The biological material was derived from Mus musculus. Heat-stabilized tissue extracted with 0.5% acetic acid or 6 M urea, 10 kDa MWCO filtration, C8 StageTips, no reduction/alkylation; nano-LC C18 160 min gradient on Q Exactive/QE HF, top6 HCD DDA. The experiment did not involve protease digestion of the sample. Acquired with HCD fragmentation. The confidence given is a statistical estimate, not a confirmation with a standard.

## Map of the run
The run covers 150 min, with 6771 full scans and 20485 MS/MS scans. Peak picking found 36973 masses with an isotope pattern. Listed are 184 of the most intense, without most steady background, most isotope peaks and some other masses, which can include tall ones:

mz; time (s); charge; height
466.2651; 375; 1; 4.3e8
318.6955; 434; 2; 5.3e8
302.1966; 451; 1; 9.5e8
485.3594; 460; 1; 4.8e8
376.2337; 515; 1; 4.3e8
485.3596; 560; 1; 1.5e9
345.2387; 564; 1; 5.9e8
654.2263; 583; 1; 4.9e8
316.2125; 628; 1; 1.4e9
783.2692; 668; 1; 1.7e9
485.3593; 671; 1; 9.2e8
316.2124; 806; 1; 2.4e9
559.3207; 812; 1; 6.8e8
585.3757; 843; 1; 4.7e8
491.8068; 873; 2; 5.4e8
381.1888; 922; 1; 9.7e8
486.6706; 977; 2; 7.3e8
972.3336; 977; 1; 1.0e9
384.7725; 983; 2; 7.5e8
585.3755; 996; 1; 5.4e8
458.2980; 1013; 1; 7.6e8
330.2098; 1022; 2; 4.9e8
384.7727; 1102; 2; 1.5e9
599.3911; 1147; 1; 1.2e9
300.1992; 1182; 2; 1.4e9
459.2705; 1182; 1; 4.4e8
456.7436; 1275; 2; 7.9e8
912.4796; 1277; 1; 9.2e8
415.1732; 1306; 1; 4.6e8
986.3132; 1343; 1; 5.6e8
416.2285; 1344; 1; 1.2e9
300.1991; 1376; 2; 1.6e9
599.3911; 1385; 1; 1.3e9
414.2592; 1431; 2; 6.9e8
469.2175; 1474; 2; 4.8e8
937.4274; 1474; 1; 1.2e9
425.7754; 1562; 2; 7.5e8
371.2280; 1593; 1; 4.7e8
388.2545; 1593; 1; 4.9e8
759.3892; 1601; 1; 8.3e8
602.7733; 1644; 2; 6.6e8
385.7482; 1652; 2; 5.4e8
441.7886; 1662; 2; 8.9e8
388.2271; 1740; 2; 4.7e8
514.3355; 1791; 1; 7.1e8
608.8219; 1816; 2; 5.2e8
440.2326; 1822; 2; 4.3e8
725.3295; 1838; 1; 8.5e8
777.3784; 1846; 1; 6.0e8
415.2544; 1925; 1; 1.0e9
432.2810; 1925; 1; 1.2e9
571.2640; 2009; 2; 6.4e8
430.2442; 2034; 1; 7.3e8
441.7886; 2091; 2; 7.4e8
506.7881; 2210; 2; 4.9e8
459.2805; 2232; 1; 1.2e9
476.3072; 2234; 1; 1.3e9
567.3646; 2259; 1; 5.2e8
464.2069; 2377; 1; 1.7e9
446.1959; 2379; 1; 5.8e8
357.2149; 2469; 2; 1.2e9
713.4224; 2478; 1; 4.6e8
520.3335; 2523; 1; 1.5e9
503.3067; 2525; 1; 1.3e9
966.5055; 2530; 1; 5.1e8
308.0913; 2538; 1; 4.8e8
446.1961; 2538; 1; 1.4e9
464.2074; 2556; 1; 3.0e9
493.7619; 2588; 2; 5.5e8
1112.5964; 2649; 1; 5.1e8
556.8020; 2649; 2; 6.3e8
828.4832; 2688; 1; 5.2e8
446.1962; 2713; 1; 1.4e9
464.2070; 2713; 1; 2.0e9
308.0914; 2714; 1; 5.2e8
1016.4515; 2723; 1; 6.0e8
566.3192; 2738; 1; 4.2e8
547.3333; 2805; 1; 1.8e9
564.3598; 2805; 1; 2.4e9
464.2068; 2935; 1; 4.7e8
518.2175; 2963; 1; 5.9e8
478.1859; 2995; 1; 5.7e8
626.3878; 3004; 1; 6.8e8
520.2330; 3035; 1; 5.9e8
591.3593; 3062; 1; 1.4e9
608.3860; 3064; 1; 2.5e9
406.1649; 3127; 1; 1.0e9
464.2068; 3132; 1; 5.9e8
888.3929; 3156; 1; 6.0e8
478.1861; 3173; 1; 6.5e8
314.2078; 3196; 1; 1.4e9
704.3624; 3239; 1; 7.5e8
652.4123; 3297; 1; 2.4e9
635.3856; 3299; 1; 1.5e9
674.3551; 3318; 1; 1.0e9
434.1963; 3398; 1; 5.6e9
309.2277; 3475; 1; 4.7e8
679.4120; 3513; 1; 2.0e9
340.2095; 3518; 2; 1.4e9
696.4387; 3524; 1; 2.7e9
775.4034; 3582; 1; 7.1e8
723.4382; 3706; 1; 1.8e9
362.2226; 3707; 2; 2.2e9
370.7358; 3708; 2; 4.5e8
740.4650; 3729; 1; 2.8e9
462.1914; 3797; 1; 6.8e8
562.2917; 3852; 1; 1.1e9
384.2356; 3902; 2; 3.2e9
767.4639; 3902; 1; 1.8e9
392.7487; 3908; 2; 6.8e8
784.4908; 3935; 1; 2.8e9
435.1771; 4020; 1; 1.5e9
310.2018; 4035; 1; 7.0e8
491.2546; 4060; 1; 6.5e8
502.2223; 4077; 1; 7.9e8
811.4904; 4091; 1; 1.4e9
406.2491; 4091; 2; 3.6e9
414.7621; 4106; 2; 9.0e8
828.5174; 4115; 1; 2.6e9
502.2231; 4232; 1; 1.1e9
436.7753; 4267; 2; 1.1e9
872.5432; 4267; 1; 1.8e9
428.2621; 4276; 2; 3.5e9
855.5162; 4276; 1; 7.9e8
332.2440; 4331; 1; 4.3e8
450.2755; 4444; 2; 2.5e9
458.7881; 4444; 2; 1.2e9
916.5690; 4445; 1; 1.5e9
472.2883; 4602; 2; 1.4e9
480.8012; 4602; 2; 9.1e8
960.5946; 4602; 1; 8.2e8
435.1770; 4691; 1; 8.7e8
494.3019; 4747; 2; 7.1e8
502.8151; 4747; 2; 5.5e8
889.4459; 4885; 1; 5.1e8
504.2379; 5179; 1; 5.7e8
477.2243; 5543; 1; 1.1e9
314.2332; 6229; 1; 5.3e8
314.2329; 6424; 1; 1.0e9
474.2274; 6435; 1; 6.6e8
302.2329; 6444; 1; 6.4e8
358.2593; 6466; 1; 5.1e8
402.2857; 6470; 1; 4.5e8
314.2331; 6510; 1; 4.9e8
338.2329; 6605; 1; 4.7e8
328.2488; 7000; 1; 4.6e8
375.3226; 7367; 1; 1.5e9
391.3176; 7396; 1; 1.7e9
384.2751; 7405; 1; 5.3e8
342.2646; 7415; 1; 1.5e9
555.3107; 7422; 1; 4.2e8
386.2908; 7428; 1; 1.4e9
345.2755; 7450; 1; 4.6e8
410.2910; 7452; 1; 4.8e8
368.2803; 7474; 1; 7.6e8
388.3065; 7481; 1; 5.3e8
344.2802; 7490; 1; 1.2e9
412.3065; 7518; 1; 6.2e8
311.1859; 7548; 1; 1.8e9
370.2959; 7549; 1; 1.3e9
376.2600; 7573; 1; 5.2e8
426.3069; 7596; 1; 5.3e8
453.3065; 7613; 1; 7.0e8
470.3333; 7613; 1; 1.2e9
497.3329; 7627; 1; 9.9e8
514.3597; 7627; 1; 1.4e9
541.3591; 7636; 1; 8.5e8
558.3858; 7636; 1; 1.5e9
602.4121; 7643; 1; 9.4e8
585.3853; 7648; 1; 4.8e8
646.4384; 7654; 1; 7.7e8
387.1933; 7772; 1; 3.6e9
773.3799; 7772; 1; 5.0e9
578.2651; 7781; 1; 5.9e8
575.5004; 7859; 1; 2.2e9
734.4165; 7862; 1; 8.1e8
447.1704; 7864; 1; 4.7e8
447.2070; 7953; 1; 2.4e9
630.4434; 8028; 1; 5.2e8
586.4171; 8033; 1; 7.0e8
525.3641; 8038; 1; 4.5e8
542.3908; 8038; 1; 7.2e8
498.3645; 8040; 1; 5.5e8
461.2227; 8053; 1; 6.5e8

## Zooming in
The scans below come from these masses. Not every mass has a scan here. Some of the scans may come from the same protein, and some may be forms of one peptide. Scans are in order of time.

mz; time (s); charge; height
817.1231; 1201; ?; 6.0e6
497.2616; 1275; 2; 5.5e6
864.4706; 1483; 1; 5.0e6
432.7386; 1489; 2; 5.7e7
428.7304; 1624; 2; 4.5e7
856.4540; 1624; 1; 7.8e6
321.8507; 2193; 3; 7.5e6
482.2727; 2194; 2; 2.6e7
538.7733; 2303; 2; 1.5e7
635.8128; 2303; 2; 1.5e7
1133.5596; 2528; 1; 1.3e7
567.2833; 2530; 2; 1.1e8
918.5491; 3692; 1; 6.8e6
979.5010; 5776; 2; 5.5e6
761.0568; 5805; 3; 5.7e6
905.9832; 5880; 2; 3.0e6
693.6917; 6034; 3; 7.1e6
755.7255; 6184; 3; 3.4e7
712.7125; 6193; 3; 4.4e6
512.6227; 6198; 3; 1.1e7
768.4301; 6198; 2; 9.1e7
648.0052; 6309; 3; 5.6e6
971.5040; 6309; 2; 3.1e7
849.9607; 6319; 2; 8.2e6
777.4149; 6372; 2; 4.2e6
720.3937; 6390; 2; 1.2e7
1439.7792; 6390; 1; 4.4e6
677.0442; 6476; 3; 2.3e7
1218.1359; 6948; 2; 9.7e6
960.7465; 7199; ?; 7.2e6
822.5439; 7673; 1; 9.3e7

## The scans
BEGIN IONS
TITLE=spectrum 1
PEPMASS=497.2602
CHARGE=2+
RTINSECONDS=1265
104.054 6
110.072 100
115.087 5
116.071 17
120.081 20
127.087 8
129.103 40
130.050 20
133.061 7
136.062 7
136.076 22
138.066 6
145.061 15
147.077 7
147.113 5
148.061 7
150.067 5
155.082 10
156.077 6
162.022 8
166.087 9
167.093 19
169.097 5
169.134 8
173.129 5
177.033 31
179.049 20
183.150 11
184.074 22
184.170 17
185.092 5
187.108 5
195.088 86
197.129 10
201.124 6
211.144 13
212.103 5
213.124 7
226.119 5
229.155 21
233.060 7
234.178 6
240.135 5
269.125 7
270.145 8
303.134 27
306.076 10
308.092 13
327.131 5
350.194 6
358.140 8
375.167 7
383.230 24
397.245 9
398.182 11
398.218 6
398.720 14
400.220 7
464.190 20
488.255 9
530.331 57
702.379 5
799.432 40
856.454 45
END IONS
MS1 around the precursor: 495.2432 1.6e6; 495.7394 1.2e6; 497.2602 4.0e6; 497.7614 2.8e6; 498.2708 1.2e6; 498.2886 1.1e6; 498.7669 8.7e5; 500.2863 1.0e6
Assignment: HGPGDIRLE (95%)
Source protein: Sorbitol dehydrogenase (Sord, Q64442)
Fragment assignments: {"148.06": "y1", "530.33": "y4", "702.38": "y6", "799.43": "y7", "400.22": "y7(2+)", "856.45": "y8", "195.09": "b2", "464.19": "b5", "130.05": "y1-18", "167.09": "a2", "488.26": "prec-18(2+)", "127.09": "internal GP-28", "155.08": "internal GP", "212.10": "internal GPG", "327.13": "internal GPGD", "110.07": "H immonium"}

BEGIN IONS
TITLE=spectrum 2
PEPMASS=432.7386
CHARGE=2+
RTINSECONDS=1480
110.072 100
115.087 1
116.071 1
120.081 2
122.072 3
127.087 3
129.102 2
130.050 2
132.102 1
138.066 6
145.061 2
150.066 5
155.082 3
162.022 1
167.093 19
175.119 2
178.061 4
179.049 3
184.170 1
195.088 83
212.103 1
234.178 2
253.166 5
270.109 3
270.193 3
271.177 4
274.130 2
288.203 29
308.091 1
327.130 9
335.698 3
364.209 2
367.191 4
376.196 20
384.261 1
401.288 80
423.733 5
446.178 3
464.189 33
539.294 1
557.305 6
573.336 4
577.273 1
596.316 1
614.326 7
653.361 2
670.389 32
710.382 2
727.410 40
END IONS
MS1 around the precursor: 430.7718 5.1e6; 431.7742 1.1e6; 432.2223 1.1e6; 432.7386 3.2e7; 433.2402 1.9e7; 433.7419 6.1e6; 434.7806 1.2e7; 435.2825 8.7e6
Relative to scan 1, the neutral mass is about 129.04 Da lighter. Recurring here: that scan's b2 and b5. Shifted by that mass, divided by the ion's charge: scan 1's y4 to 401.29 (y3 here), y6 to 573.34 (y5 here), y7 to 670.39 (y6 here), y7(2+) to 335.70 (y6(2+) here), y8 to 727.41 (y7 here).
Assignment: HGPGDIRL (99%)
Source protein: Sorbitol dehydrogenase (Sord, Q64442)
Fragment assignments: {"132.10": "y1", "288.20": "y2", "401.29": "y3", "573.34": "y5", "670.39": "y6", "335.70": "y6(2+)", "727.41": "y7", "364.21": "y7(2+)", "195.09": "b2", "464.19": "b5", "577.27": "b6", "367.19": "b7(2+)", "270.19": "y2-18", "271.18": "y2-17", "384.26": "y3-17", "653.36": "y6-17", "710.38": "y7-17", "274.13": "b3-18", "446.18": "b5-18", "167.09": "a2", "423.73": "prec-18(2+)", "127.09": "internal GP-28", "155.08": "internal GP", "212.10": "internal GPG", "270.11": "internal PGD", "327.13": "internal GPGD", "539.29": "internal PGDIR", "110.07": "H immonium"}

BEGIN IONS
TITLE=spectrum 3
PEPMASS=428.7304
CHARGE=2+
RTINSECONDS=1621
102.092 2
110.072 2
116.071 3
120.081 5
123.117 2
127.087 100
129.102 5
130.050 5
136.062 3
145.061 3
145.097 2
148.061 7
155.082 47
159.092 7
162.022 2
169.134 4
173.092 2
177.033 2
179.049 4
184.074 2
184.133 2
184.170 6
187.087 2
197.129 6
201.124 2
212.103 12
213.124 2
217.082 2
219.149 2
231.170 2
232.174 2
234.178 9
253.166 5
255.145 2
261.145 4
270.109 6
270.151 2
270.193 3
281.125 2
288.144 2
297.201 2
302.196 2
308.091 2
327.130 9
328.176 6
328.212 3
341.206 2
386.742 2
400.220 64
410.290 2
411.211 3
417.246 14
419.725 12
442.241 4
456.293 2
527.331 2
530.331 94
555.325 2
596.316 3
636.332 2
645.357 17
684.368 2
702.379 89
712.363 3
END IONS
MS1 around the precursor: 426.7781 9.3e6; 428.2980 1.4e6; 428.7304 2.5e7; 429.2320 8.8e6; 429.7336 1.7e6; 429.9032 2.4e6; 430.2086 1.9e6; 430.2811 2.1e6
Against scan 1, this peptide measures about 137.06 Da lighter. Recurring here: scan 1's y1, y4, y6 and y7(2+). Moved by the same mass: scan 1's b5 to 327.13 (b4 here).
Assignment: GPGDIRLE (99%)
Source protein: Sorbitol dehydrogenase (Sord, Q64442)
Fragment assignments: {"148.06": "y1", "261.15": "y2", "417.25": "y3", "530.33": "y4", "645.36": "y5", "702.38": "y6", "400.22": "y7(2+)", "155.08": "b2", "212.10": "b3", "327.13": "b4", "596.32": "b6", "130.05": "y1-18", "684.37": "y6-18", "127.09": "a2", "419.73": "prec-18(2+)", "270.11": "internal PGD", "270.19": "internal IR", "442.24": "internal GDIR"}

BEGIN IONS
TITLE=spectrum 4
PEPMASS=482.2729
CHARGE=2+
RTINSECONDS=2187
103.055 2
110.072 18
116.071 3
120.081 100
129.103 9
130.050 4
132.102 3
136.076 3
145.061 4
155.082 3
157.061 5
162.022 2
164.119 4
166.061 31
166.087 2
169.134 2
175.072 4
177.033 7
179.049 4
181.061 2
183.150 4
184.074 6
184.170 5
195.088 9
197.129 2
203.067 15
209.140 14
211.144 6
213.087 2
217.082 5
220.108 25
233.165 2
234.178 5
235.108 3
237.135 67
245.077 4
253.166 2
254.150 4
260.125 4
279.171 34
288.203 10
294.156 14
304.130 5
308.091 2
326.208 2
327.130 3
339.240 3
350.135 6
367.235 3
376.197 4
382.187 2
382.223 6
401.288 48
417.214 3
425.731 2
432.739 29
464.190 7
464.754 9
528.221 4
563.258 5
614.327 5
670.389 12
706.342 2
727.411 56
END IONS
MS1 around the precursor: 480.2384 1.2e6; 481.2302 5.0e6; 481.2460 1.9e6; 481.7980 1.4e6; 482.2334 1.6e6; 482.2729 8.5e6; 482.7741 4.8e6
Against scan 2, this peptide measures about 99.07 Da heavier. The peaks in common include scan 2's y1, y2, y3, y6 and y7. Moved by the same mass: that scan's b2 to 294.16 (b3 here), b5 to 563.26 (b6 here).
Assignment: VHGPGDIRL (99%)
Source protein: Sorbitol dehydrogenase (Sord, Q64442)
Fragment assignments: {"132.10": "y1", "288.20": "y2", "401.29": "y3", "670.39": "y6", "727.41": "y7", "432.74": "y8(2+)", "237.14": "b2", "294.16": "b3", "563.26": "b6", "209.14": "a2", "155.08": "internal GP", "195.09": "internal HG", "327.13": "internal GPGD", "110.07": "H immonium"}

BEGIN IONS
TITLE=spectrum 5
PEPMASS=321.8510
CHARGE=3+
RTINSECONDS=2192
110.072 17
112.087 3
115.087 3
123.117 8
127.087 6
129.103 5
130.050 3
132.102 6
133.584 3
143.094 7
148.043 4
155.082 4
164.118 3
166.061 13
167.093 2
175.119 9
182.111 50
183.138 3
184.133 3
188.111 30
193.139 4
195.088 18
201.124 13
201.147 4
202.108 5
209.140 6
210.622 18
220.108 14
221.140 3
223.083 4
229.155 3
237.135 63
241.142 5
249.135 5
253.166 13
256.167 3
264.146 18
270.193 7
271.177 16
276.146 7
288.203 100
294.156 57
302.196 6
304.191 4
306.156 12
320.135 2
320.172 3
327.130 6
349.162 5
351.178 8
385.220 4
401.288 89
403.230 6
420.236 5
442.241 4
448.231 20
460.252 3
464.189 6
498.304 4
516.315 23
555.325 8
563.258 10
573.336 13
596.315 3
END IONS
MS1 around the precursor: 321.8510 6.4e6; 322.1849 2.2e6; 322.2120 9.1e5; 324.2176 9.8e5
The same neutral mass as scan 4, at another charge and at about the same time. Recurring here: that scan's b2, b3, b6, y1, y2 and y3.
Assignment: VHGPGDIRL (99%)
Source protein: Sorbitol dehydrogenase (Sord, Q64442)
Fragment assignments: {"132.10": "y1", "288.20": "y2", "401.29": "y3", "201.15": "y3(2+)", "516.32": "y4", "573.34": "y5", "237.14": "b2", "294.16": "b3", "448.23": "b5", "563.26": "b6", "270.19": "y2-18", "271.18": "y2-17", "498.30": "y4-18", "555.33": "y5-18", "276.15": "b3-18", "209.14": "a2", "420.24": "a5", "127.09": "internal GP-28", "155.08": "internal GP", "167.09": "internal HG-28", "195.09": "internal HG", "327.13": "internal GPGD", "349.16": "internal HGPG", "385.22": "internal DIR", "442.24": "internal GDIR", "110.07": "H immonium", "112.09": "R-17 immonium"}

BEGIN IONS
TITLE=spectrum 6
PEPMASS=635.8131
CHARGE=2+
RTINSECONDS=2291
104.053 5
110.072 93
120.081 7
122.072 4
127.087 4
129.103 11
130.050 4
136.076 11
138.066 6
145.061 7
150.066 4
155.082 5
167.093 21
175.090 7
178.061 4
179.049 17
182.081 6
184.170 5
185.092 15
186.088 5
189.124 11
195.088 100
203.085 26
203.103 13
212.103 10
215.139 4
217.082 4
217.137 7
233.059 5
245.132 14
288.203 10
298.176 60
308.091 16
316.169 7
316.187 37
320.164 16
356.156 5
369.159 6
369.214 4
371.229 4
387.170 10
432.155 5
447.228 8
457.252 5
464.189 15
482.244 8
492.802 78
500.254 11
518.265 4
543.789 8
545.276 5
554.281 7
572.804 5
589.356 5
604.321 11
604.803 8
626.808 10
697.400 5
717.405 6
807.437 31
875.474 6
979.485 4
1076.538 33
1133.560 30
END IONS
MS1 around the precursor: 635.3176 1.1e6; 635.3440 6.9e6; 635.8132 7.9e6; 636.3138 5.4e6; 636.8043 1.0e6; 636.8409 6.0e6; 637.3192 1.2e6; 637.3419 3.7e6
Relative to scan 1, the neutral mass is about 277.11 Da heavier. Shared peaks include scan 1's b2 and b5. Moved by the same mass: that scan's y4 to 807.44 (y6 here), y6 to 979.49 (y8 here), y7 to 1076.54 (y9 here), y8 to 1133.56 (y10 here).
Assignment: HGPGDIRLENY (99%)
Source protein: Sorbitol dehydrogenase (Sord, Q64442)
Fragment assignments: {"182.08": "y1", "807.44": "y6", "979.49": "y8", "1076.54": "y9", "1133.56": "y10", "195.09": "b2", "464.19": "b5", "545.28": "b10(2+)", "167.09": "a2", "626.81": "prec-18(2+)", "212.10": "internal GPG", "110.07": "H immonium", "136.08": "Y immonium"}

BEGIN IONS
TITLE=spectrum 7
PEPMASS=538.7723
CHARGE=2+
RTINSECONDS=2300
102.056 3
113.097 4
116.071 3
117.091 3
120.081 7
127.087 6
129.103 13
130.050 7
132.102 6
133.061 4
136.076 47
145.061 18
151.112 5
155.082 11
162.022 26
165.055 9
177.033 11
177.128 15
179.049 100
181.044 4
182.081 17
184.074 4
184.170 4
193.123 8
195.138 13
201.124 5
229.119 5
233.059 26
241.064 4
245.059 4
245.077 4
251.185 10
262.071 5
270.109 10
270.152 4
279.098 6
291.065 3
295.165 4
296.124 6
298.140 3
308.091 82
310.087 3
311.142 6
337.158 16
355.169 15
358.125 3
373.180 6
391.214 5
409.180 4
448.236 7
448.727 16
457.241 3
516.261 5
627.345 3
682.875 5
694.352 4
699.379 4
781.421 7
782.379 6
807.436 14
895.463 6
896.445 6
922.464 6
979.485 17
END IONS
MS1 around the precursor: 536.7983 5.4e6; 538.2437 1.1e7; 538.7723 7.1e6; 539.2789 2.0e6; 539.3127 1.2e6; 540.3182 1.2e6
Against scan 6, the neutral mass is about 194.08 Da lighter. Recurring here: scan 6's y1, y6 and y8. Shifted by that mass, divided by the ion's charge: scan 6's b5 to 270.11 (b3 here), b10(2+) to 448.24 (b8(2+) here).
Assignment: PGDIRLENY (99%)
Source protein: Sorbitol dehydrogenase (Sord, Q64442)
Fragment assignments: {"182.08": "y1", "296.12": "y2", "694.35": "y5", "807.44": "y6", "922.46": "y7", "979.49": "y8", "155.08": "b2", "270.11": "b3", "270.15": "b5(2+)", "781.42": "b7", "391.21": "b7(2+)", "895.46": "b8", "448.24": "b8(2+)", "279.10": "y2-17", "127.09": "a2", "102.06": "E immonium", "136.08": "Y immonium"}

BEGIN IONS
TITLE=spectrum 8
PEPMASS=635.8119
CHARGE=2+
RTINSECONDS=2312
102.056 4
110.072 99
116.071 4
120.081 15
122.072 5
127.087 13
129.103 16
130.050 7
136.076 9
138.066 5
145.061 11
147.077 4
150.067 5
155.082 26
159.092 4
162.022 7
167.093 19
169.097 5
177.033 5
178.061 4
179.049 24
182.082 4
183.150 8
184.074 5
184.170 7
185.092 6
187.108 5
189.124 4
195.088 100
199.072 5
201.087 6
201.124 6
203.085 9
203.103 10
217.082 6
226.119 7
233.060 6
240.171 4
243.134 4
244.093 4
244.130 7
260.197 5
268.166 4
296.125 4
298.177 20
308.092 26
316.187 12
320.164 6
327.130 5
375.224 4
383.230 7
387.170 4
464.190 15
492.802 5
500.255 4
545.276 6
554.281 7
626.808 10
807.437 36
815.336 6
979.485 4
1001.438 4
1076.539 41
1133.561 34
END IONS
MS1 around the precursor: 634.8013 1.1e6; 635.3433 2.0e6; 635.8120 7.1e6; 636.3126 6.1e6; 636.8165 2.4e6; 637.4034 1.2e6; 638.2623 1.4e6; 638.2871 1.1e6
The same precursor as scan 6 and at about the same time. Recurring here: scan 6's b2, b5, b10(2+), y1, y6, y8, y9 and y10.
Assignment: HGPGDIRLENY (99%)
Source protein: Sorbitol dehydrogenase (Sord, Q64442)
Fragment assignments: {"182.08": "y1", "296.13": "y2", "807.44": "y6", "979.49": "y8", "1076.54": "y9", "1133.56": "y10", "195.09": "b2", "464.19": "b5", "545.28": "b10(2+)", "167.09": "a2", "626.81": "prec-18(2+)", "127.09": "internal GP-28", "155.08": "internal GP", "243.13": "internal LE", "244.09": "internal EN", "327.13": "internal GPGD", "102.06": "E immonium", "110.07": "H immonium", "136.08": "Y immonium"}

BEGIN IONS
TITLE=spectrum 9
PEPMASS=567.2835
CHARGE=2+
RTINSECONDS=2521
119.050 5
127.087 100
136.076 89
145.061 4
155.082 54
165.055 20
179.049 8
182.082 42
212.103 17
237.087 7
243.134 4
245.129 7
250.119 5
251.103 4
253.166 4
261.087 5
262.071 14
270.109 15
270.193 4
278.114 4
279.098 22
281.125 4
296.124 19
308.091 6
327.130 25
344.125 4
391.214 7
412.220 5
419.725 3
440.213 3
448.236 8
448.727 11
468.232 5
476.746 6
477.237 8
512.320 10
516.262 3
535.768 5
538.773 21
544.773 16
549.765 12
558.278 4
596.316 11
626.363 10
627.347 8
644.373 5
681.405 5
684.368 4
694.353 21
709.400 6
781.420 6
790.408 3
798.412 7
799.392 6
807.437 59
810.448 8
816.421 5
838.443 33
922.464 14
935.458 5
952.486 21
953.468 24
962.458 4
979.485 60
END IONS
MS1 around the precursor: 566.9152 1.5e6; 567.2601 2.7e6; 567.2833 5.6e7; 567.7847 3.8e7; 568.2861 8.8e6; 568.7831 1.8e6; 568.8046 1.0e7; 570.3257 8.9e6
Compared with scan 7, this peptide measures about 57.02 Da heavier. Recurring here: scan 7's y1, y2, y5, y6, y7 and y8. Moved by the same mass, divided by the ion's charge: scan 7's b2 to 212.10 (b3 here), b3 to 327.13 (b4 here), b7 to 838.44 (b8 here), b7(2+) to 419.73 (b8(2+) here), b8 to 952.49 (b9 here).
Assignment: GPGDIRLENY (99%)
Source protein: Sorbitol dehydrogenase (Sord, Q64442)
Fragment assignments: {"182.08": "y1", "296.12": "y2", "694.35": "y5", "807.44": "y6", "922.46": "y7", "979.49": "y8", "538.77": "y9(2+)", "155.08": "b2", "212.10": "b3", "327.13": "b4", "440.21": "b5", "596.32": "b6", "709.40": "b7", "838.44": "b8", "419.73": "b8(2+)", "952.49": "b9", "476.75": "b9(2+)", "278.11": "y2-18", "279.10": "y2-17", "790.41": "y6-17", "962.46": "y8-17", "935.46": "b9-17", "468.23": "b9-17(2+)", "127.09": "a2", "412.22": "a5", "681.41": "a7", "810.45": "a8", "558.28": "prec-18(2+)", "243.13": "internal LE", "270.11": "internal PGD", "270.19": "internal IR", "512.32": "internal IRLE", "136.08": "Y immonium"}

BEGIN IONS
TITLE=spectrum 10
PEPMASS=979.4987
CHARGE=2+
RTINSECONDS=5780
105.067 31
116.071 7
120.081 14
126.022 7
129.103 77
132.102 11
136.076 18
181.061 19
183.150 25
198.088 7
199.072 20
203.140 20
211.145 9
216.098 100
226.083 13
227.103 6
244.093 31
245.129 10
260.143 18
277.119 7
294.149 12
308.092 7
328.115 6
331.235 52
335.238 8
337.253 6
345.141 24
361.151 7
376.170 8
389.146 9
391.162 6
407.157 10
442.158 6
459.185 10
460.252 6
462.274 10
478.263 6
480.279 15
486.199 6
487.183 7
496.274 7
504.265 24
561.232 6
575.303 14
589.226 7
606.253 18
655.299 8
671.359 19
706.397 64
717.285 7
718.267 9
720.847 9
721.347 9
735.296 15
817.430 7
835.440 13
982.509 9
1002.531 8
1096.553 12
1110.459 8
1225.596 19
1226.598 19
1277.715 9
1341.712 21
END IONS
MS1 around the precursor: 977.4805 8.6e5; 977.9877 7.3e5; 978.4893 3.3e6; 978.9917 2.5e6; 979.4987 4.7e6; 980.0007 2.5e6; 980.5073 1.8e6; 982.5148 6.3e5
Assignment: ENYPIPELGPNDVLLKM(+15.99) (90%)
Source protein: Sorbitol dehydrogenase (Sord, Q64442)
Fragment assignments: {"294.15": "y2", "1002.53": "y9", "1341.71": "y12", "671.36": "y12(2+)", "244.09": "b2", "407.16": "b3", "277.12": "y2-17", "1277.72": "y12-64", "226.08": "b2-18", "389.15": "b3-18", "486.20": "b4-18", "487.18": "b4-17", "216.10": "a2", "136.08": "Y immonium"}

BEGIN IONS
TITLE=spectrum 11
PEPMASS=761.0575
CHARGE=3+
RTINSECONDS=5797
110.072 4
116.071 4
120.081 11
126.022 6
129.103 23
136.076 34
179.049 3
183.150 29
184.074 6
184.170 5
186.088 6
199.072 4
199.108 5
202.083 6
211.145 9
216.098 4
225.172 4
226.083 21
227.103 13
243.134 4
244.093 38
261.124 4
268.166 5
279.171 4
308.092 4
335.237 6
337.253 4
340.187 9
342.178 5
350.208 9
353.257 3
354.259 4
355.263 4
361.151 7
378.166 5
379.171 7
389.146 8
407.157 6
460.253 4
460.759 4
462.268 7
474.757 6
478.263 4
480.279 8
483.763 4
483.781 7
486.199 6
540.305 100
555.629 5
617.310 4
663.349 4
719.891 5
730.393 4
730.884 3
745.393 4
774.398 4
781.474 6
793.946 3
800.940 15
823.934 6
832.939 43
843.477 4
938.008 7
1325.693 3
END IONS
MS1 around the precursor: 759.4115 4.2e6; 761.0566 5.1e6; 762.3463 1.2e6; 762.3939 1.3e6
Relative to scan 10, the neutral mass is about 323.17 Da heavier. Recurring here: that scan's b2 and b3. Shifted by that mass, divided by the ion's charge: that scan's y2 to 617.31 (y5 here), y9 to 1325.69 (y12 here), y12(2+) to 832.94 (y15(2+) here).
Assignment: ENYPIPELGPNDVLLKM(+15.99)HSV (90%)
Source protein: Sorbitol dehydrogenase (Sord, Q64442)
Fragment assignments: {"342.18": "y3", "617.31": "y5", "730.39": "y6", "843.48": "y7", "1325.69": "y12", "663.35": "y12(2+)", "719.89": "y13(2+)", "832.94": "y15(2+)", "938.01": "y17(2+)", "244.09": "b2", "407.16": "b3", "800.94": "y15-64(2+)", "823.93": "y15-18(2+)", "226.08": "b2-18", "389.15": "b3-18", "486.20": "b4-18", "216.10": "a2", "268.17": "internal LGP", "340.19": "internal IPE", "110.07": "H immonium", "136.08": "Y immonium"}

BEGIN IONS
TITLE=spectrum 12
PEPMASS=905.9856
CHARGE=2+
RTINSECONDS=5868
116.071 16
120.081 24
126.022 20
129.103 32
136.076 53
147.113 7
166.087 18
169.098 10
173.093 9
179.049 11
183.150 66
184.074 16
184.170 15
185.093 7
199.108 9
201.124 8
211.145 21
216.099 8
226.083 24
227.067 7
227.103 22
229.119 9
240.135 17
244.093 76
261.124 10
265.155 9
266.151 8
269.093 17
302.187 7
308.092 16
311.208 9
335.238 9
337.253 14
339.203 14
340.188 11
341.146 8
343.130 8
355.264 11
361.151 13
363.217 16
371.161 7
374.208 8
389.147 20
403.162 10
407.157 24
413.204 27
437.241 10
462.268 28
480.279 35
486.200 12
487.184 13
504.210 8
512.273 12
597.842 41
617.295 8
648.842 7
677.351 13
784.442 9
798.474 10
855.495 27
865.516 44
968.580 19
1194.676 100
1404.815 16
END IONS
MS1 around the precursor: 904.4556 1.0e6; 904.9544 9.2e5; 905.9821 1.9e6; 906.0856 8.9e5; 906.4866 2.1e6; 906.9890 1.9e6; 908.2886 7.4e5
Compared with scan 10, the neutral mass is about 147.03 Da lighter. Shared peaks include that scan's b2 and b3. Moved by the same mass, divided by the ion's charge: scan 10's y9 to 855.50 (y8 here), y12 to 1194.68 (y11 here), y12(2+) to 597.84 (y11(2+) here).
Assignment: ENYPIPELGPNDVLLK (99%)
Source protein: Sorbitol dehydrogenase (Sord, Q64442)
Fragment assignments: {"147.11": "y1", "798.47": "y7", "855.50": "y8", "968.58": "y9", "1194.68": "y11", "597.84": "y11(2+)", "1404.82": "y13", "784.44": "y14(2+)", "244.09": "b2", "407.16": "b3", "504.21": "b4", "617.30": "b5", "129.10": "y1-18", "226.08": "b2-18", "227.07": "b2-17", "389.15": "b3-18", "486.20": "b4-18", "487.18": "b4-17", "216.10": "a2", "183.15": "internal PI-28", "199.11": "internal PE-28", "211.15": "internal PI", "227.10": "internal PE", "261.12": "internal YP", "340.19": "internal IPE", "374.21": "internal YPI", "437.24": "internal PIPE", "136.08": "Y immonium"}

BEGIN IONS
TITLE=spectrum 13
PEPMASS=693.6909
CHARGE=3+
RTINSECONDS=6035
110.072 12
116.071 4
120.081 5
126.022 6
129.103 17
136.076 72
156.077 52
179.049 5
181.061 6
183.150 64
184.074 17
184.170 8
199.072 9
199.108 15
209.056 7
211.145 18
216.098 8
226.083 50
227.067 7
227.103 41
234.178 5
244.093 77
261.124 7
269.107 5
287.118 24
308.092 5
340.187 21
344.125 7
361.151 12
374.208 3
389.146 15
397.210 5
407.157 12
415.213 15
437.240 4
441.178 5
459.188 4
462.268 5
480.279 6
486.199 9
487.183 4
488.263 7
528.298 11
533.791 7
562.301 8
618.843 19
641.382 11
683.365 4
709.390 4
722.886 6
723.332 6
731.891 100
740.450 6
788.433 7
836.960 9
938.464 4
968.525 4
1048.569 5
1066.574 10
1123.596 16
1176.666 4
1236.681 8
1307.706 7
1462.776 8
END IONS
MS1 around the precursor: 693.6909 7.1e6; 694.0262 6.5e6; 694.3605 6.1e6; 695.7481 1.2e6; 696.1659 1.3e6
Against scan 12, this peptide measures about 268.09 Da heavier. The peaks in common include scan 12's b2 and b3. Shifted by that mass: that scan's y1 to 415.21 (y3 here), y7 to 1066.57 (y9 here), y8 to 1123.60 (y10 here), y9 to 1236.68 (y11 here), y11 to 1462.78 (y13 here).
Assignment: ENYPIPELGPNDVLLKMH (99%)
Source protein: Sorbitol dehydrogenase (Sord, Q64442)
Fragment assignments: {"156.08": "y1", "287.12": "y2", "415.21": "y3", "528.30": "y4", "641.38": "y5", "740.45": "y6", "1066.57": "y9", "533.79": "y9(2+)", "1123.60": "y10", "562.30": "y10(2+)", "1236.68": "y11", "618.84": "y11(2+)", "683.37": "y12(2+)", "1462.78": "y13", "731.89": "y13(2+)", "788.43": "y14(2+)", "836.96": "y15(2+)", "244.09": "b2", "407.16": "b3", "269.11": "y2-18", "1048.57": "y9-18", "722.89": "y13-18(2+)", "226.08": "b2-18", "227.07": "b2-17", "389.15": "b3-18", "486.20": "b4-18", "487.18": "b4-17", "938.46": "b8-18", "216.10": "a2", "183.15": "internal PI-28", "199.11": "internal PE-28", "211.15": "internal PI", "227.10": "internal PE", "261.12": "internal YP", "340.19": "internal IPE", "374.21": "internal YPI", "397.21": "internal PELG", "437.24": "internal PIPE", "110.07": "H immonium", "136.08": "Y immonium"}

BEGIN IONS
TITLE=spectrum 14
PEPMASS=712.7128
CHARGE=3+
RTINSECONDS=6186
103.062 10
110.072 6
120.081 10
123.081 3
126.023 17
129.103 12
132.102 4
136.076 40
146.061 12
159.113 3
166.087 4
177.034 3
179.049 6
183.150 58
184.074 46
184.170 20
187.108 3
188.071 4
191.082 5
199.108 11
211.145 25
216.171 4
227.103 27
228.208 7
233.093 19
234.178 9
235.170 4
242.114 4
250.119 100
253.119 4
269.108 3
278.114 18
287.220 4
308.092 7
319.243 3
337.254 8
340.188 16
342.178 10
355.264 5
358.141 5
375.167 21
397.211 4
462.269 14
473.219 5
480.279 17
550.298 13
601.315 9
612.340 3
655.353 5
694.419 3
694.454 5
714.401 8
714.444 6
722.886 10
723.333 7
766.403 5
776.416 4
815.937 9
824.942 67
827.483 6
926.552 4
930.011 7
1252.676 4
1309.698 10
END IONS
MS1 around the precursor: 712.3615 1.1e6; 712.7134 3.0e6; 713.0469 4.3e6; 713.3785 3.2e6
Assignment: NYPIPELGPNDVLLKMHSV (99%)
Source protein: Sorbitol dehydrogenase (Sord, Q64442)
Fragment assignments: {"342.18": "y3", "473.22": "y4", "601.32": "y5", "714.40": "y6", "827.48": "y7", "926.55": "y8", "1252.68": "y11", "1309.70": "y12", "655.35": "y12(2+)", "776.42": "y14(2+)", "824.94": "y15(2+)", "930.01": "y17(2+)", "278.11": "b2", "375.17": "b3", "187.11": "y2-18", "815.94": "y15-18(2+)", "358.14": "b3-17", "250.12": "a2", "183.15": "internal PI-28", "199.11": "internal PE-28", "211.15": "internal PI", "227.10": "internal PE", "269.11": "internal MH", "340.19": "internal IPE", "397.21": "internal PELG", "110.07": "H immonium", "136.08": "Y immonium"}

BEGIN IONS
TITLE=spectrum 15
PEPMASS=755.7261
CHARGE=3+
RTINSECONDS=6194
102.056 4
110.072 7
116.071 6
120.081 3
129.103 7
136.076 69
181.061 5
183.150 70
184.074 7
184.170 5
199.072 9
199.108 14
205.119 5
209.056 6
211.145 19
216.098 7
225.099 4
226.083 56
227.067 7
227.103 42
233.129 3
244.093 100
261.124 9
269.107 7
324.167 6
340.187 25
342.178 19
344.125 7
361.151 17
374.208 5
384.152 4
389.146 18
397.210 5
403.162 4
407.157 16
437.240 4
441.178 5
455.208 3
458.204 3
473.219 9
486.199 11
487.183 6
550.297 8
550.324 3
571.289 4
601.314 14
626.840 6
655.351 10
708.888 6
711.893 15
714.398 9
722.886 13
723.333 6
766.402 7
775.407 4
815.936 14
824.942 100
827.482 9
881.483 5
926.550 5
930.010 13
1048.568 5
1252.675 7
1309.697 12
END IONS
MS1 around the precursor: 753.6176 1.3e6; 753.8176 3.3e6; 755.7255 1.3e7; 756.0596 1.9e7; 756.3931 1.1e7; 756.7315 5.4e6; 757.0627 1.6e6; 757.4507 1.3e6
Against scan 11, the neutral mass is about 15.99 Da lighter. Recurring here: that scan's b2, b3 and y3. Shifted by that mass, divided by the ion's charge: that scan's y5 to 601.31, y6 to 714.40, y7 to 827.48, y12 to 1309.70, y12(2+) to 655.35.
Assignment: ENYPIPELGPNDVLLKMHSV (99%)
Source protein: Sorbitol dehydrogenase (Sord, Q64442)
Fragment assignments: {"205.12": "y2", "342.18": "y3", "473.22": "y4", "601.31": "y5", "714.40": "y6", "827.48": "y7", "926.55": "y8", "1252.68": "y11", "626.84": "y11(2+)", "1309.70": "y12", "655.35": "y12(2+)", "711.89": "y13(2+)", "824.94": "y15(2+)", "881.48": "y16(2+)", "930.01": "y17(2+)", "244.09": "b2", "407.16": "b3", "324.17": "y3-18", "455.21": "y4-18", "815.94": "y15-18(2+)", "226.08": "b2-18", "227.07": "b2-17", "389.15": "b3-18", "486.20": "b4-18", "487.18": "b4-17", "102.06": "a1", "216.10": "a2", "183.15": "internal PI-28", "199.11": "internal PE-28", "211.15": "internal PI", "225.10": "internal HS", "227.10": "internal PE", "233.13": "internal YP-28", "261.12": "internal YP", "269.11": "internal MH", "340.19": "internal IPE", "374.21": "internal YPI", "384.15": "internal GPND", "397.21": "internal PELG", "437.24": "internal PIPE", "550.32": "internal PIPEL", "110.07": "H immonium", "136.08": "Y immonium"}

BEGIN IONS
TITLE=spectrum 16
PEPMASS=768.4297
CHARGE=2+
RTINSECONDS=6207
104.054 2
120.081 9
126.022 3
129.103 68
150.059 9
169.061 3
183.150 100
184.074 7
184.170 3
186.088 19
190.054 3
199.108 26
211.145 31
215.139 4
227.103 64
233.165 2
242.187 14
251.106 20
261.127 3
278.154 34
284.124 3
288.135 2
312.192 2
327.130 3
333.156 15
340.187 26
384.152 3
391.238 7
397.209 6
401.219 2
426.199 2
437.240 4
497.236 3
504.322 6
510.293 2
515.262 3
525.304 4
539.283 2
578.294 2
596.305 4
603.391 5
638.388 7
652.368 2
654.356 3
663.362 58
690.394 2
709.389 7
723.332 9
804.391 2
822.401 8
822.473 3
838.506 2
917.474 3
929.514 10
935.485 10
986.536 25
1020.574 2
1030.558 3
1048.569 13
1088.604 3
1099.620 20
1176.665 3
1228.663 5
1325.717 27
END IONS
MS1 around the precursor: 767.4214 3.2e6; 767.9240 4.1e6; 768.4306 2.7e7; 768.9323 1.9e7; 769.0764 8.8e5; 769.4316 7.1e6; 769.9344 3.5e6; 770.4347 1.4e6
Assignment: PIPELGPNDVLLKM (99%)
Source protein: Sorbitol dehydrogenase (Sord, Q64442)
Fragment assignments: {"150.06": "y1", "278.15": "y2", "391.24": "y3", "504.32": "y4", "603.39": "y5", "929.51": "y8", "986.54": "y9", "1099.62": "y10", "1228.66": "y11", "1325.72": "y12", "663.36": "y12(2+)", "211.15": "b2", "437.24": "b4", "261.13": "y2-17", "654.36": "y12-18(2+)", "183.15": "a2", "199.11": "internal PE-28", "227.10": "internal PE", "242.19": "internal LK", "327.13": "internal PND", "340.19": "internal IPE", "384.15": "internal GPND", "397.21": "internal PELG", "426.20": "internal PNDV", "539.28": "internal PNDVL", "652.37": "internal PNDVLL", "104.05": "M immonium"}

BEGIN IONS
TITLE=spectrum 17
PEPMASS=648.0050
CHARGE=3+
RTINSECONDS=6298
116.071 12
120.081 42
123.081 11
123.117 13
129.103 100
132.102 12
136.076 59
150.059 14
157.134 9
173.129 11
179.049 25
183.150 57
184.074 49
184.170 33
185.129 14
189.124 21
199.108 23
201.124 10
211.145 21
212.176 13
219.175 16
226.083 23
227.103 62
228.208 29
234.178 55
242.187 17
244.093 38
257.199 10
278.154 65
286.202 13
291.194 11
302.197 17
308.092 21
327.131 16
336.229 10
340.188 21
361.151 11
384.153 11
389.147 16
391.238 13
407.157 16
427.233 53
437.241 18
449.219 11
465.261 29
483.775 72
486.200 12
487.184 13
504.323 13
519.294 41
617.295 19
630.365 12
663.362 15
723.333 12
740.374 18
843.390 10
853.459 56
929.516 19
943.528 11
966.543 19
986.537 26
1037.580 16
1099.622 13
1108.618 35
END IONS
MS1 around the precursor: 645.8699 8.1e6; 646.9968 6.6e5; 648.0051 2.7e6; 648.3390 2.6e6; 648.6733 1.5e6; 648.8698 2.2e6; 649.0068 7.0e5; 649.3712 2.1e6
Against scan 10, this peptide measures about 15.99 Da lighter. Recurring here: scan 10's b2 and b3. Moved by the same mass, divided by the ion's charge: that scan's y2 to 278.15, y9 to 986.54, y12(2+) to 663.36.
Assignment: ENYPIPELGPNDVLLKM (99%)
Source protein: Sorbitol dehydrogenase (Sord, Q64442)
Fragment assignments: {"150.06": "y1", "278.15": "y2", "391.24": "y3", "504.32": "y4", "302.20": "y5(2+)", "929.52": "y8", "465.26": "y8(2+)", "986.54": "y9", "1099.62": "y10", "663.36": "y12(2+)", "244.09": "b2", "407.16": "b3", "617.30": "b5", "843.39": "b7", "226.08": "b2-18", "389.15": "b3-18", "486.20": "b4-18", "487.18": "b4-17", "327.13": "internal PND", "340.19": "internal IPE", "384.15": "internal GPND", "437.24": "internal PIPE", "136.08": "Y immonium"}

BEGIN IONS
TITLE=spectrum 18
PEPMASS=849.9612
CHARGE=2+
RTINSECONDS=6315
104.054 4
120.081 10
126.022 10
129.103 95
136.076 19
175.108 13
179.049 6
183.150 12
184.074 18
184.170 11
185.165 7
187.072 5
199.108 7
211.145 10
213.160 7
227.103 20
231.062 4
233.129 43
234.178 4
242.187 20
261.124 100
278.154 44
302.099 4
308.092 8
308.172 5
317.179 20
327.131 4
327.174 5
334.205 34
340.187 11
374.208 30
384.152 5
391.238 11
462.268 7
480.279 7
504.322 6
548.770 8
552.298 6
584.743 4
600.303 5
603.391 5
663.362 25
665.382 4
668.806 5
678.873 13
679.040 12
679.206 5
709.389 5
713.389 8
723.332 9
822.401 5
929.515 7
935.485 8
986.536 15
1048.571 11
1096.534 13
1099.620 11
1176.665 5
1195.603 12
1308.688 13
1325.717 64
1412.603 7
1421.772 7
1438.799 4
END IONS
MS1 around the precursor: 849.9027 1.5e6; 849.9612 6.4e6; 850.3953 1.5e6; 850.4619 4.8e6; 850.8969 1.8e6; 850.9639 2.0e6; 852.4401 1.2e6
Compared with scan 16, this peptide measures about 163.06 Da heavier. Recurring here: scan 16's y3, y4, y5, y8, y9, y10, y12 and y12(2+). Shifted by that mass: that scan's b2 to 374.21 (b3 here), b4 to 600.30 (b5 here).
Assignment: YPIPELGPNDVLLKM (98%)
Source protein: Sorbitol dehydrogenase (Sord, Q64442)
Fragment assignments: {"278.15": "y2", "391.24": "y3", "504.32": "y4", "603.39": "y5", "929.52": "y8", "986.54": "y9", "1099.62": "y10", "1325.72": "y12", "663.36": "y12(2+)", "1438.80": "y13", "261.12": "b2", "374.21": "b3", "600.30": "b5", "713.39": "b6", "1096.53": "b10", "1195.60": "b11", "1308.69": "b12", "1421.77": "b13", "233.13": "a2", "183.15": "internal PI-28", "185.17": "internal VL-28", "199.11": "internal PE-28", "211.15": "internal PI", "213.16": "internal VL", "227.10": "internal PE", "242.19": "internal LK", "327.13": "internal PND", "340.19": "internal IPE", "384.15": "internal GPND", "104.05": "M immonium", "136.08": "Y immonium"}

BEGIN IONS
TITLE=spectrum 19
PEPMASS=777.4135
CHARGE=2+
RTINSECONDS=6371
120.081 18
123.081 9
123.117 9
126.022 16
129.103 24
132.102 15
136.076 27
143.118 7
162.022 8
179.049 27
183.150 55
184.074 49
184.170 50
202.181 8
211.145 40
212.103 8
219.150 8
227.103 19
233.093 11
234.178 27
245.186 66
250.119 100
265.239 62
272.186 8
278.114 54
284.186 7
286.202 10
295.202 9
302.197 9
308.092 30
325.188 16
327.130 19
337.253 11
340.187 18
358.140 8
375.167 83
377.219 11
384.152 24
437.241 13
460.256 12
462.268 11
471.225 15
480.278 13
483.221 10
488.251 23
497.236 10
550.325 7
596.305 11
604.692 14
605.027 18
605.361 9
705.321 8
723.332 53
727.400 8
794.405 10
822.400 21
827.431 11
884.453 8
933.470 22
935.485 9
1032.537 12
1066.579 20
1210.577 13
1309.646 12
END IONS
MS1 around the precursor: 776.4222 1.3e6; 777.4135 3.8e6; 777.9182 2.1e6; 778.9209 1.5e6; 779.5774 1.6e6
Against scan 14, the neutral mass is about 582.30 Da lighter. The peaks in common include that scan's b2 and b3. Shifted by that mass: that scan's y6 to 132.10 (y1 here), y7 to 245.19 (y2 here), y12 to 727.40 (y7 here).
Assignment: NYPIPELGPNDVLL (99%)
Source protein: Sorbitol dehydrogenase (Sord, Q64442)
Fragment assignments: {"132.10": "y1", "245.19": "y2", "727.40": "y7", "1066.58": "y10", "278.11": "b2", "375.17": "b3", "488.25": "b4", "827.43": "b7", "884.45": "b8", "1210.58": "b11", "1309.65": "b12", "358.14": "b3-17", "471.23": "b4-17", "250.12": "a2", "460.26": "a4", "327.13": "internal PND", "340.19": "internal IPE", "384.15": "internal GPND", "437.24": "internal PIPE", "550.33": "internal PIPEL", "136.08": "Y immonium"}

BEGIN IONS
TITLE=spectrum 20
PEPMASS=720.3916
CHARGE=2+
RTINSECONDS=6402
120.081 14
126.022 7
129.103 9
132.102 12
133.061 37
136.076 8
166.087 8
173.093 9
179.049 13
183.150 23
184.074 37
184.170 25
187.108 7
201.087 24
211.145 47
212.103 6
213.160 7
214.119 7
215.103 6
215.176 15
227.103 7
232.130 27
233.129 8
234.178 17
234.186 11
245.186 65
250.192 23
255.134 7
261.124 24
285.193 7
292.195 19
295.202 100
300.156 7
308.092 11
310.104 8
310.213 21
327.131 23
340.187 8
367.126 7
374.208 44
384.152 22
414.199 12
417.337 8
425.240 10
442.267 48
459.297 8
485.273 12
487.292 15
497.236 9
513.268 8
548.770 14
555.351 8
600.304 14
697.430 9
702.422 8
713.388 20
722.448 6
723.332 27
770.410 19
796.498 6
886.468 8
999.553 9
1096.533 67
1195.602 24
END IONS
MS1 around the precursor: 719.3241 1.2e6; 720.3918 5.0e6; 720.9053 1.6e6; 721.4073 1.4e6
Relative to scan 19, the neutral mass is about 114.04 Da lighter. Recurring here: that scan's y1 and y2. Moved by the same mass: that scan's b3 to 261.12 (b2 here), b4 to 374.21 (b3 here), b7 to 713.39 (b6 here), b8 to 770.41 (b7 here), b11 to 1096.53 (b10 here).
Assignment: YPIPELGPNDVLL (99%)
Source protein: Sorbitol dehydrogenase (Sord, Q64442)
Fragment assignments: {"132.10": "y1", "245.19": "y2", "261.12": "b2", "374.21": "b3", "600.30": "b5", "713.39": "b6", "770.41": "b7", "1096.53": "b10", "1195.60": "b11", "233.13": "a2", "300.16": "internal ELG", "327.13": "internal PND", "340.19": "internal IPE", "384.15": "internal GPND", "136.08": "Y immonium"}

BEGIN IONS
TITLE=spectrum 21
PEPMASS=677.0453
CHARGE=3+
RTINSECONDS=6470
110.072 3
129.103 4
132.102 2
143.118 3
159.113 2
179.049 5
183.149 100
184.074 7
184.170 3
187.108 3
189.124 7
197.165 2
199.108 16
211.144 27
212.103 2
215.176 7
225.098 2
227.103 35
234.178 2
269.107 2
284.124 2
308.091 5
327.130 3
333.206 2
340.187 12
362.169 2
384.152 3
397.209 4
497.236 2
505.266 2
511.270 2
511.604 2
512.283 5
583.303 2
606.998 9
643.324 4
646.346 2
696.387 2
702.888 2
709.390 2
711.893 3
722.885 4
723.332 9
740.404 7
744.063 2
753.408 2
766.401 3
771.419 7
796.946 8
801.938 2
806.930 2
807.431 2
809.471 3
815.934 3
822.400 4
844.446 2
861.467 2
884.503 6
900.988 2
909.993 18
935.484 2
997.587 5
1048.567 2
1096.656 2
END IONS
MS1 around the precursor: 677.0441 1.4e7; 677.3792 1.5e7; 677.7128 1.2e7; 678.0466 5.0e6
Relative to scan 16, the neutral mass is about 493.27 Da heavier. Recurring here: that scan's b2. Moved by the same mass: scan 16's y1 to 643.32 (y6 here), y2 to 771.42 (y7 here), y3 to 884.50 (y8 here), y4 to 997.59 (y9 here), y5 to 1096.66 (y10 here).
Assignment: PIPELGPNDVLLKMHSVGI (99%)
Source protein: Sorbitol dehydrogenase (Sord, Q64442)
Fragment assignments: {"132.10": "y1", "189.12": "y2", "512.28": "y5", "643.32": "y6", "771.42": "y7", "884.50": "y8", "997.59": "y9", "1096.66": "y10", "711.89": "y13(2+)", "740.40": "y14(2+)", "796.95": "y15(2+)", "861.47": "y16(2+)", "909.99": "y17(2+)", "607.00": "y17(3+)", "211.14": "b2", "753.41": "y7-18", "702.89": "y13-18(2+)", "900.99": "y17-18(2+)", "183.15": "a2", "159.11": "internal SV-28", "187.11": "internal SV", "199.11": "internal PE-28", "212.10": "internal PN", "225.10": "internal HS", "227.10": "internal PE", "269.11": "internal MH", "327.13": "internal PND", "340.19": "internal IPE", "384.15": "internal GPND", "397.21": "internal PELG", "110.07": "H immonium"}

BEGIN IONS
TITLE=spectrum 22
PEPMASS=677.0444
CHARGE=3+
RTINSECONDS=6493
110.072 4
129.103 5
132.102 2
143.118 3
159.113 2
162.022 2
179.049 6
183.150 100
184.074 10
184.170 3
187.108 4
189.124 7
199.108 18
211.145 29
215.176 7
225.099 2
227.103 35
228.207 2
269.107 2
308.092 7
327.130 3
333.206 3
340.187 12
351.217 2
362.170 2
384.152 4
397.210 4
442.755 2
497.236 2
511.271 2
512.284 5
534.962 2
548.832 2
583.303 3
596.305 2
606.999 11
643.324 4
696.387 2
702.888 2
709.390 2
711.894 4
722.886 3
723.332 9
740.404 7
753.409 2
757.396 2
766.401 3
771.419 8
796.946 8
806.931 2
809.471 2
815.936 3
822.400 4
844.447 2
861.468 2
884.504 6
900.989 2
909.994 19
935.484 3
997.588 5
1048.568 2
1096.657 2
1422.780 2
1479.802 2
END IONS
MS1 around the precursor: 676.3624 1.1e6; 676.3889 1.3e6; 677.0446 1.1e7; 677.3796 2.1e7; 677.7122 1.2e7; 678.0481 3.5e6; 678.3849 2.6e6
The same precursor as scan 21 and at about the same time. Shared peaks include scan 21's y9, y10, y13(2+), y14(2+), y15(2+), y16(2+), y17(2+) and y17(3+).
Assignment: PIPELGPNDVLLKMHSVGI (99%)
Source protein: Sorbitol dehydrogenase (Sord, Q64442)
Fragment assignments: {"132.10": "y1", "189.12": "y2", "512.28": "y5", "643.32": "y6", "771.42": "y7", "884.50": "y8", "442.76": "y8(2+)", "997.59": "y9", "1096.66": "y10", "548.83": "y10(2+)", "1422.78": "y13", "711.89": "y13(2+)", "1479.80": "y14", "740.40": "y14(2+)", "796.95": "y15(2+)", "861.47": "y16(2+)", "909.99": "y17(2+)", "607.00": "y17(3+)", "211.15": "b2", "753.41": "y7-18", "702.89": "y13-18(2+)", "900.99": "y17-18(2+)", "183.15": "a2", "159.11": "internal SV-28", "187.11": "internal SV", "199.11": "internal PE-28", "225.10": "internal HS", "227.10": "internal PE", "269.11": "internal MH", "327.13": "internal PND", "340.19": "internal IPE", "384.15": "internal GPND", "397.21": "internal PELG", "110.07": "H immonium"}

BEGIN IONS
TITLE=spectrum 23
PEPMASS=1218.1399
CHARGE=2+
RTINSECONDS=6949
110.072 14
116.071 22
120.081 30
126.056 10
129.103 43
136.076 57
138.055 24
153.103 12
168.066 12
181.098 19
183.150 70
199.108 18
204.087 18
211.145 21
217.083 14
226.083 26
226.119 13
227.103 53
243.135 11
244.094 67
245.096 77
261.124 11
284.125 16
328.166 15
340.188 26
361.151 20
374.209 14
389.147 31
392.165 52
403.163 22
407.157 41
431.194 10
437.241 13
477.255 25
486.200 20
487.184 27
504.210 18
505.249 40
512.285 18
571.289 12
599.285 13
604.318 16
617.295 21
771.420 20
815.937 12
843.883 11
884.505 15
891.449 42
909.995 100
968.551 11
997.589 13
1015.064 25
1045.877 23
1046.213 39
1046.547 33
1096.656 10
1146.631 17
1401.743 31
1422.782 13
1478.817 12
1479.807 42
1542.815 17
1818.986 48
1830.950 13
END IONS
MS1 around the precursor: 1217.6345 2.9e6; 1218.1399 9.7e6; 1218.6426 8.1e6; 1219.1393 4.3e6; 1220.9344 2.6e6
Compared with scan 15, the neutral mass is about 170.11 Da heavier. The peaks in common include that scan's b2 and b3. Shifted by that mass: scan 15's y3 to 512.29 (y5 here), y5 to 771.42 (y7 here), y6 to 884.51 (y8 here), y7 to 997.59 (y9 here), y8 to 1096.66 (y10 here).
Assignment: ENYPIPELGPNDVLLKMHSVGI (99%)
Source protein: Sorbitol dehydrogenase (Sord, Q64442)
Fragment assignments: {"512.29": "y5", "771.42": "y7", "884.51": "y8", "997.59": "y9", "1096.66": "y10", "1422.78": "y13", "1479.81": "y14", "1818.99": "y17", "910.00": "y17(2+)", "1015.06": "y19(2+)", "244.09": "b2", "407.16": "b3", "504.21": "b4", "617.30": "b5", "226.08": "b2-18", "389.15": "b3-18", "486.20": "b4-18", "487.18": "b4-17", "599.29": "b5-18", "340.19": "internal IPE", "374.21": "internal YPI", "437.24": "internal PIPE", "110.07": "H immonium", "136.08": "Y immonium"}

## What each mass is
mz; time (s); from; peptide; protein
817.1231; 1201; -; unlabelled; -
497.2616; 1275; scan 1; HGPGDIRLE; Sord
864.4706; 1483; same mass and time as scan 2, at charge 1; HGPGDIRL; Sord
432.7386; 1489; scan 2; HGPGDIRL; Sord
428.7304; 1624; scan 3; GPGDIRLE; Sord
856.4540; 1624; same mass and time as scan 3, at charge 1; GPGDIRLE; Sord
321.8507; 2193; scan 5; VHGPGDIRL; Sord
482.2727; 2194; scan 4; VHGPGDIRL; Sord
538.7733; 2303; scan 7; PGDIRLENY; Sord
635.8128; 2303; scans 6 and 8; HGPGDIRLENY; Sord
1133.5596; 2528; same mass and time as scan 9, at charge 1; GPGDIRLENY; Sord
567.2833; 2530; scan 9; GPGDIRLENY; Sord
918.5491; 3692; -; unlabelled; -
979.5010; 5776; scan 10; ENYPIPELGPNDVLLKM(+15.99); Sord
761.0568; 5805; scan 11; ENYPIPELGPNDVLLKM(+15.99)HSV; Sord
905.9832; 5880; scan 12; ENYPIPELGPNDVLLK; Sord
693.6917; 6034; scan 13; ENYPIPELGPNDVLLKMH; Sord
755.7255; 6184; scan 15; ENYPIPELGPNDVLLKMHSV; Sord
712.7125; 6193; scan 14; NYPIPELGPNDVLLKMHSV; Sord
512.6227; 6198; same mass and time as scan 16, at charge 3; PIPELGPNDVLLKM; Sord
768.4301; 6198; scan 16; PIPELGPNDVLLKM; Sord
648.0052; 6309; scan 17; ENYPIPELGPNDVLLKM; Sord
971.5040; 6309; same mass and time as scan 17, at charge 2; ENYPIPELGPNDVLLKM; Sord
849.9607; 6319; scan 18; YPIPELGPNDVLLKM; Sord
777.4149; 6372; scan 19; NYPIPELGPNDVLL; Sord
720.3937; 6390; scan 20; YPIPELGPNDVLL; Sord
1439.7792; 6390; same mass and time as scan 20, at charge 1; YPIPELGPNDVLL; Sord
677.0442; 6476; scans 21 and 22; PIPELGPNDVLLKMHSVGI; Sord
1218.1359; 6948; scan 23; ENYPIPELGPNDVLLKMHSVGI; Sord
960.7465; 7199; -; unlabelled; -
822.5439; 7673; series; probably a PEG-type polymer or detergent, in a series 44.026 Da apart in neutral mass; -

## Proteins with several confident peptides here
- Scans 1, 2, 3, 4, 5, 6, 7, 8, 9, 10, 11, 12, 13, 14, 15, 16, 17, 18, 19, 20, 21, 22 and 23: 18 peptides of Sorbitol dehydrogenase (Sord, Q64442). These scans cover residues 14-44 of its 357 residues.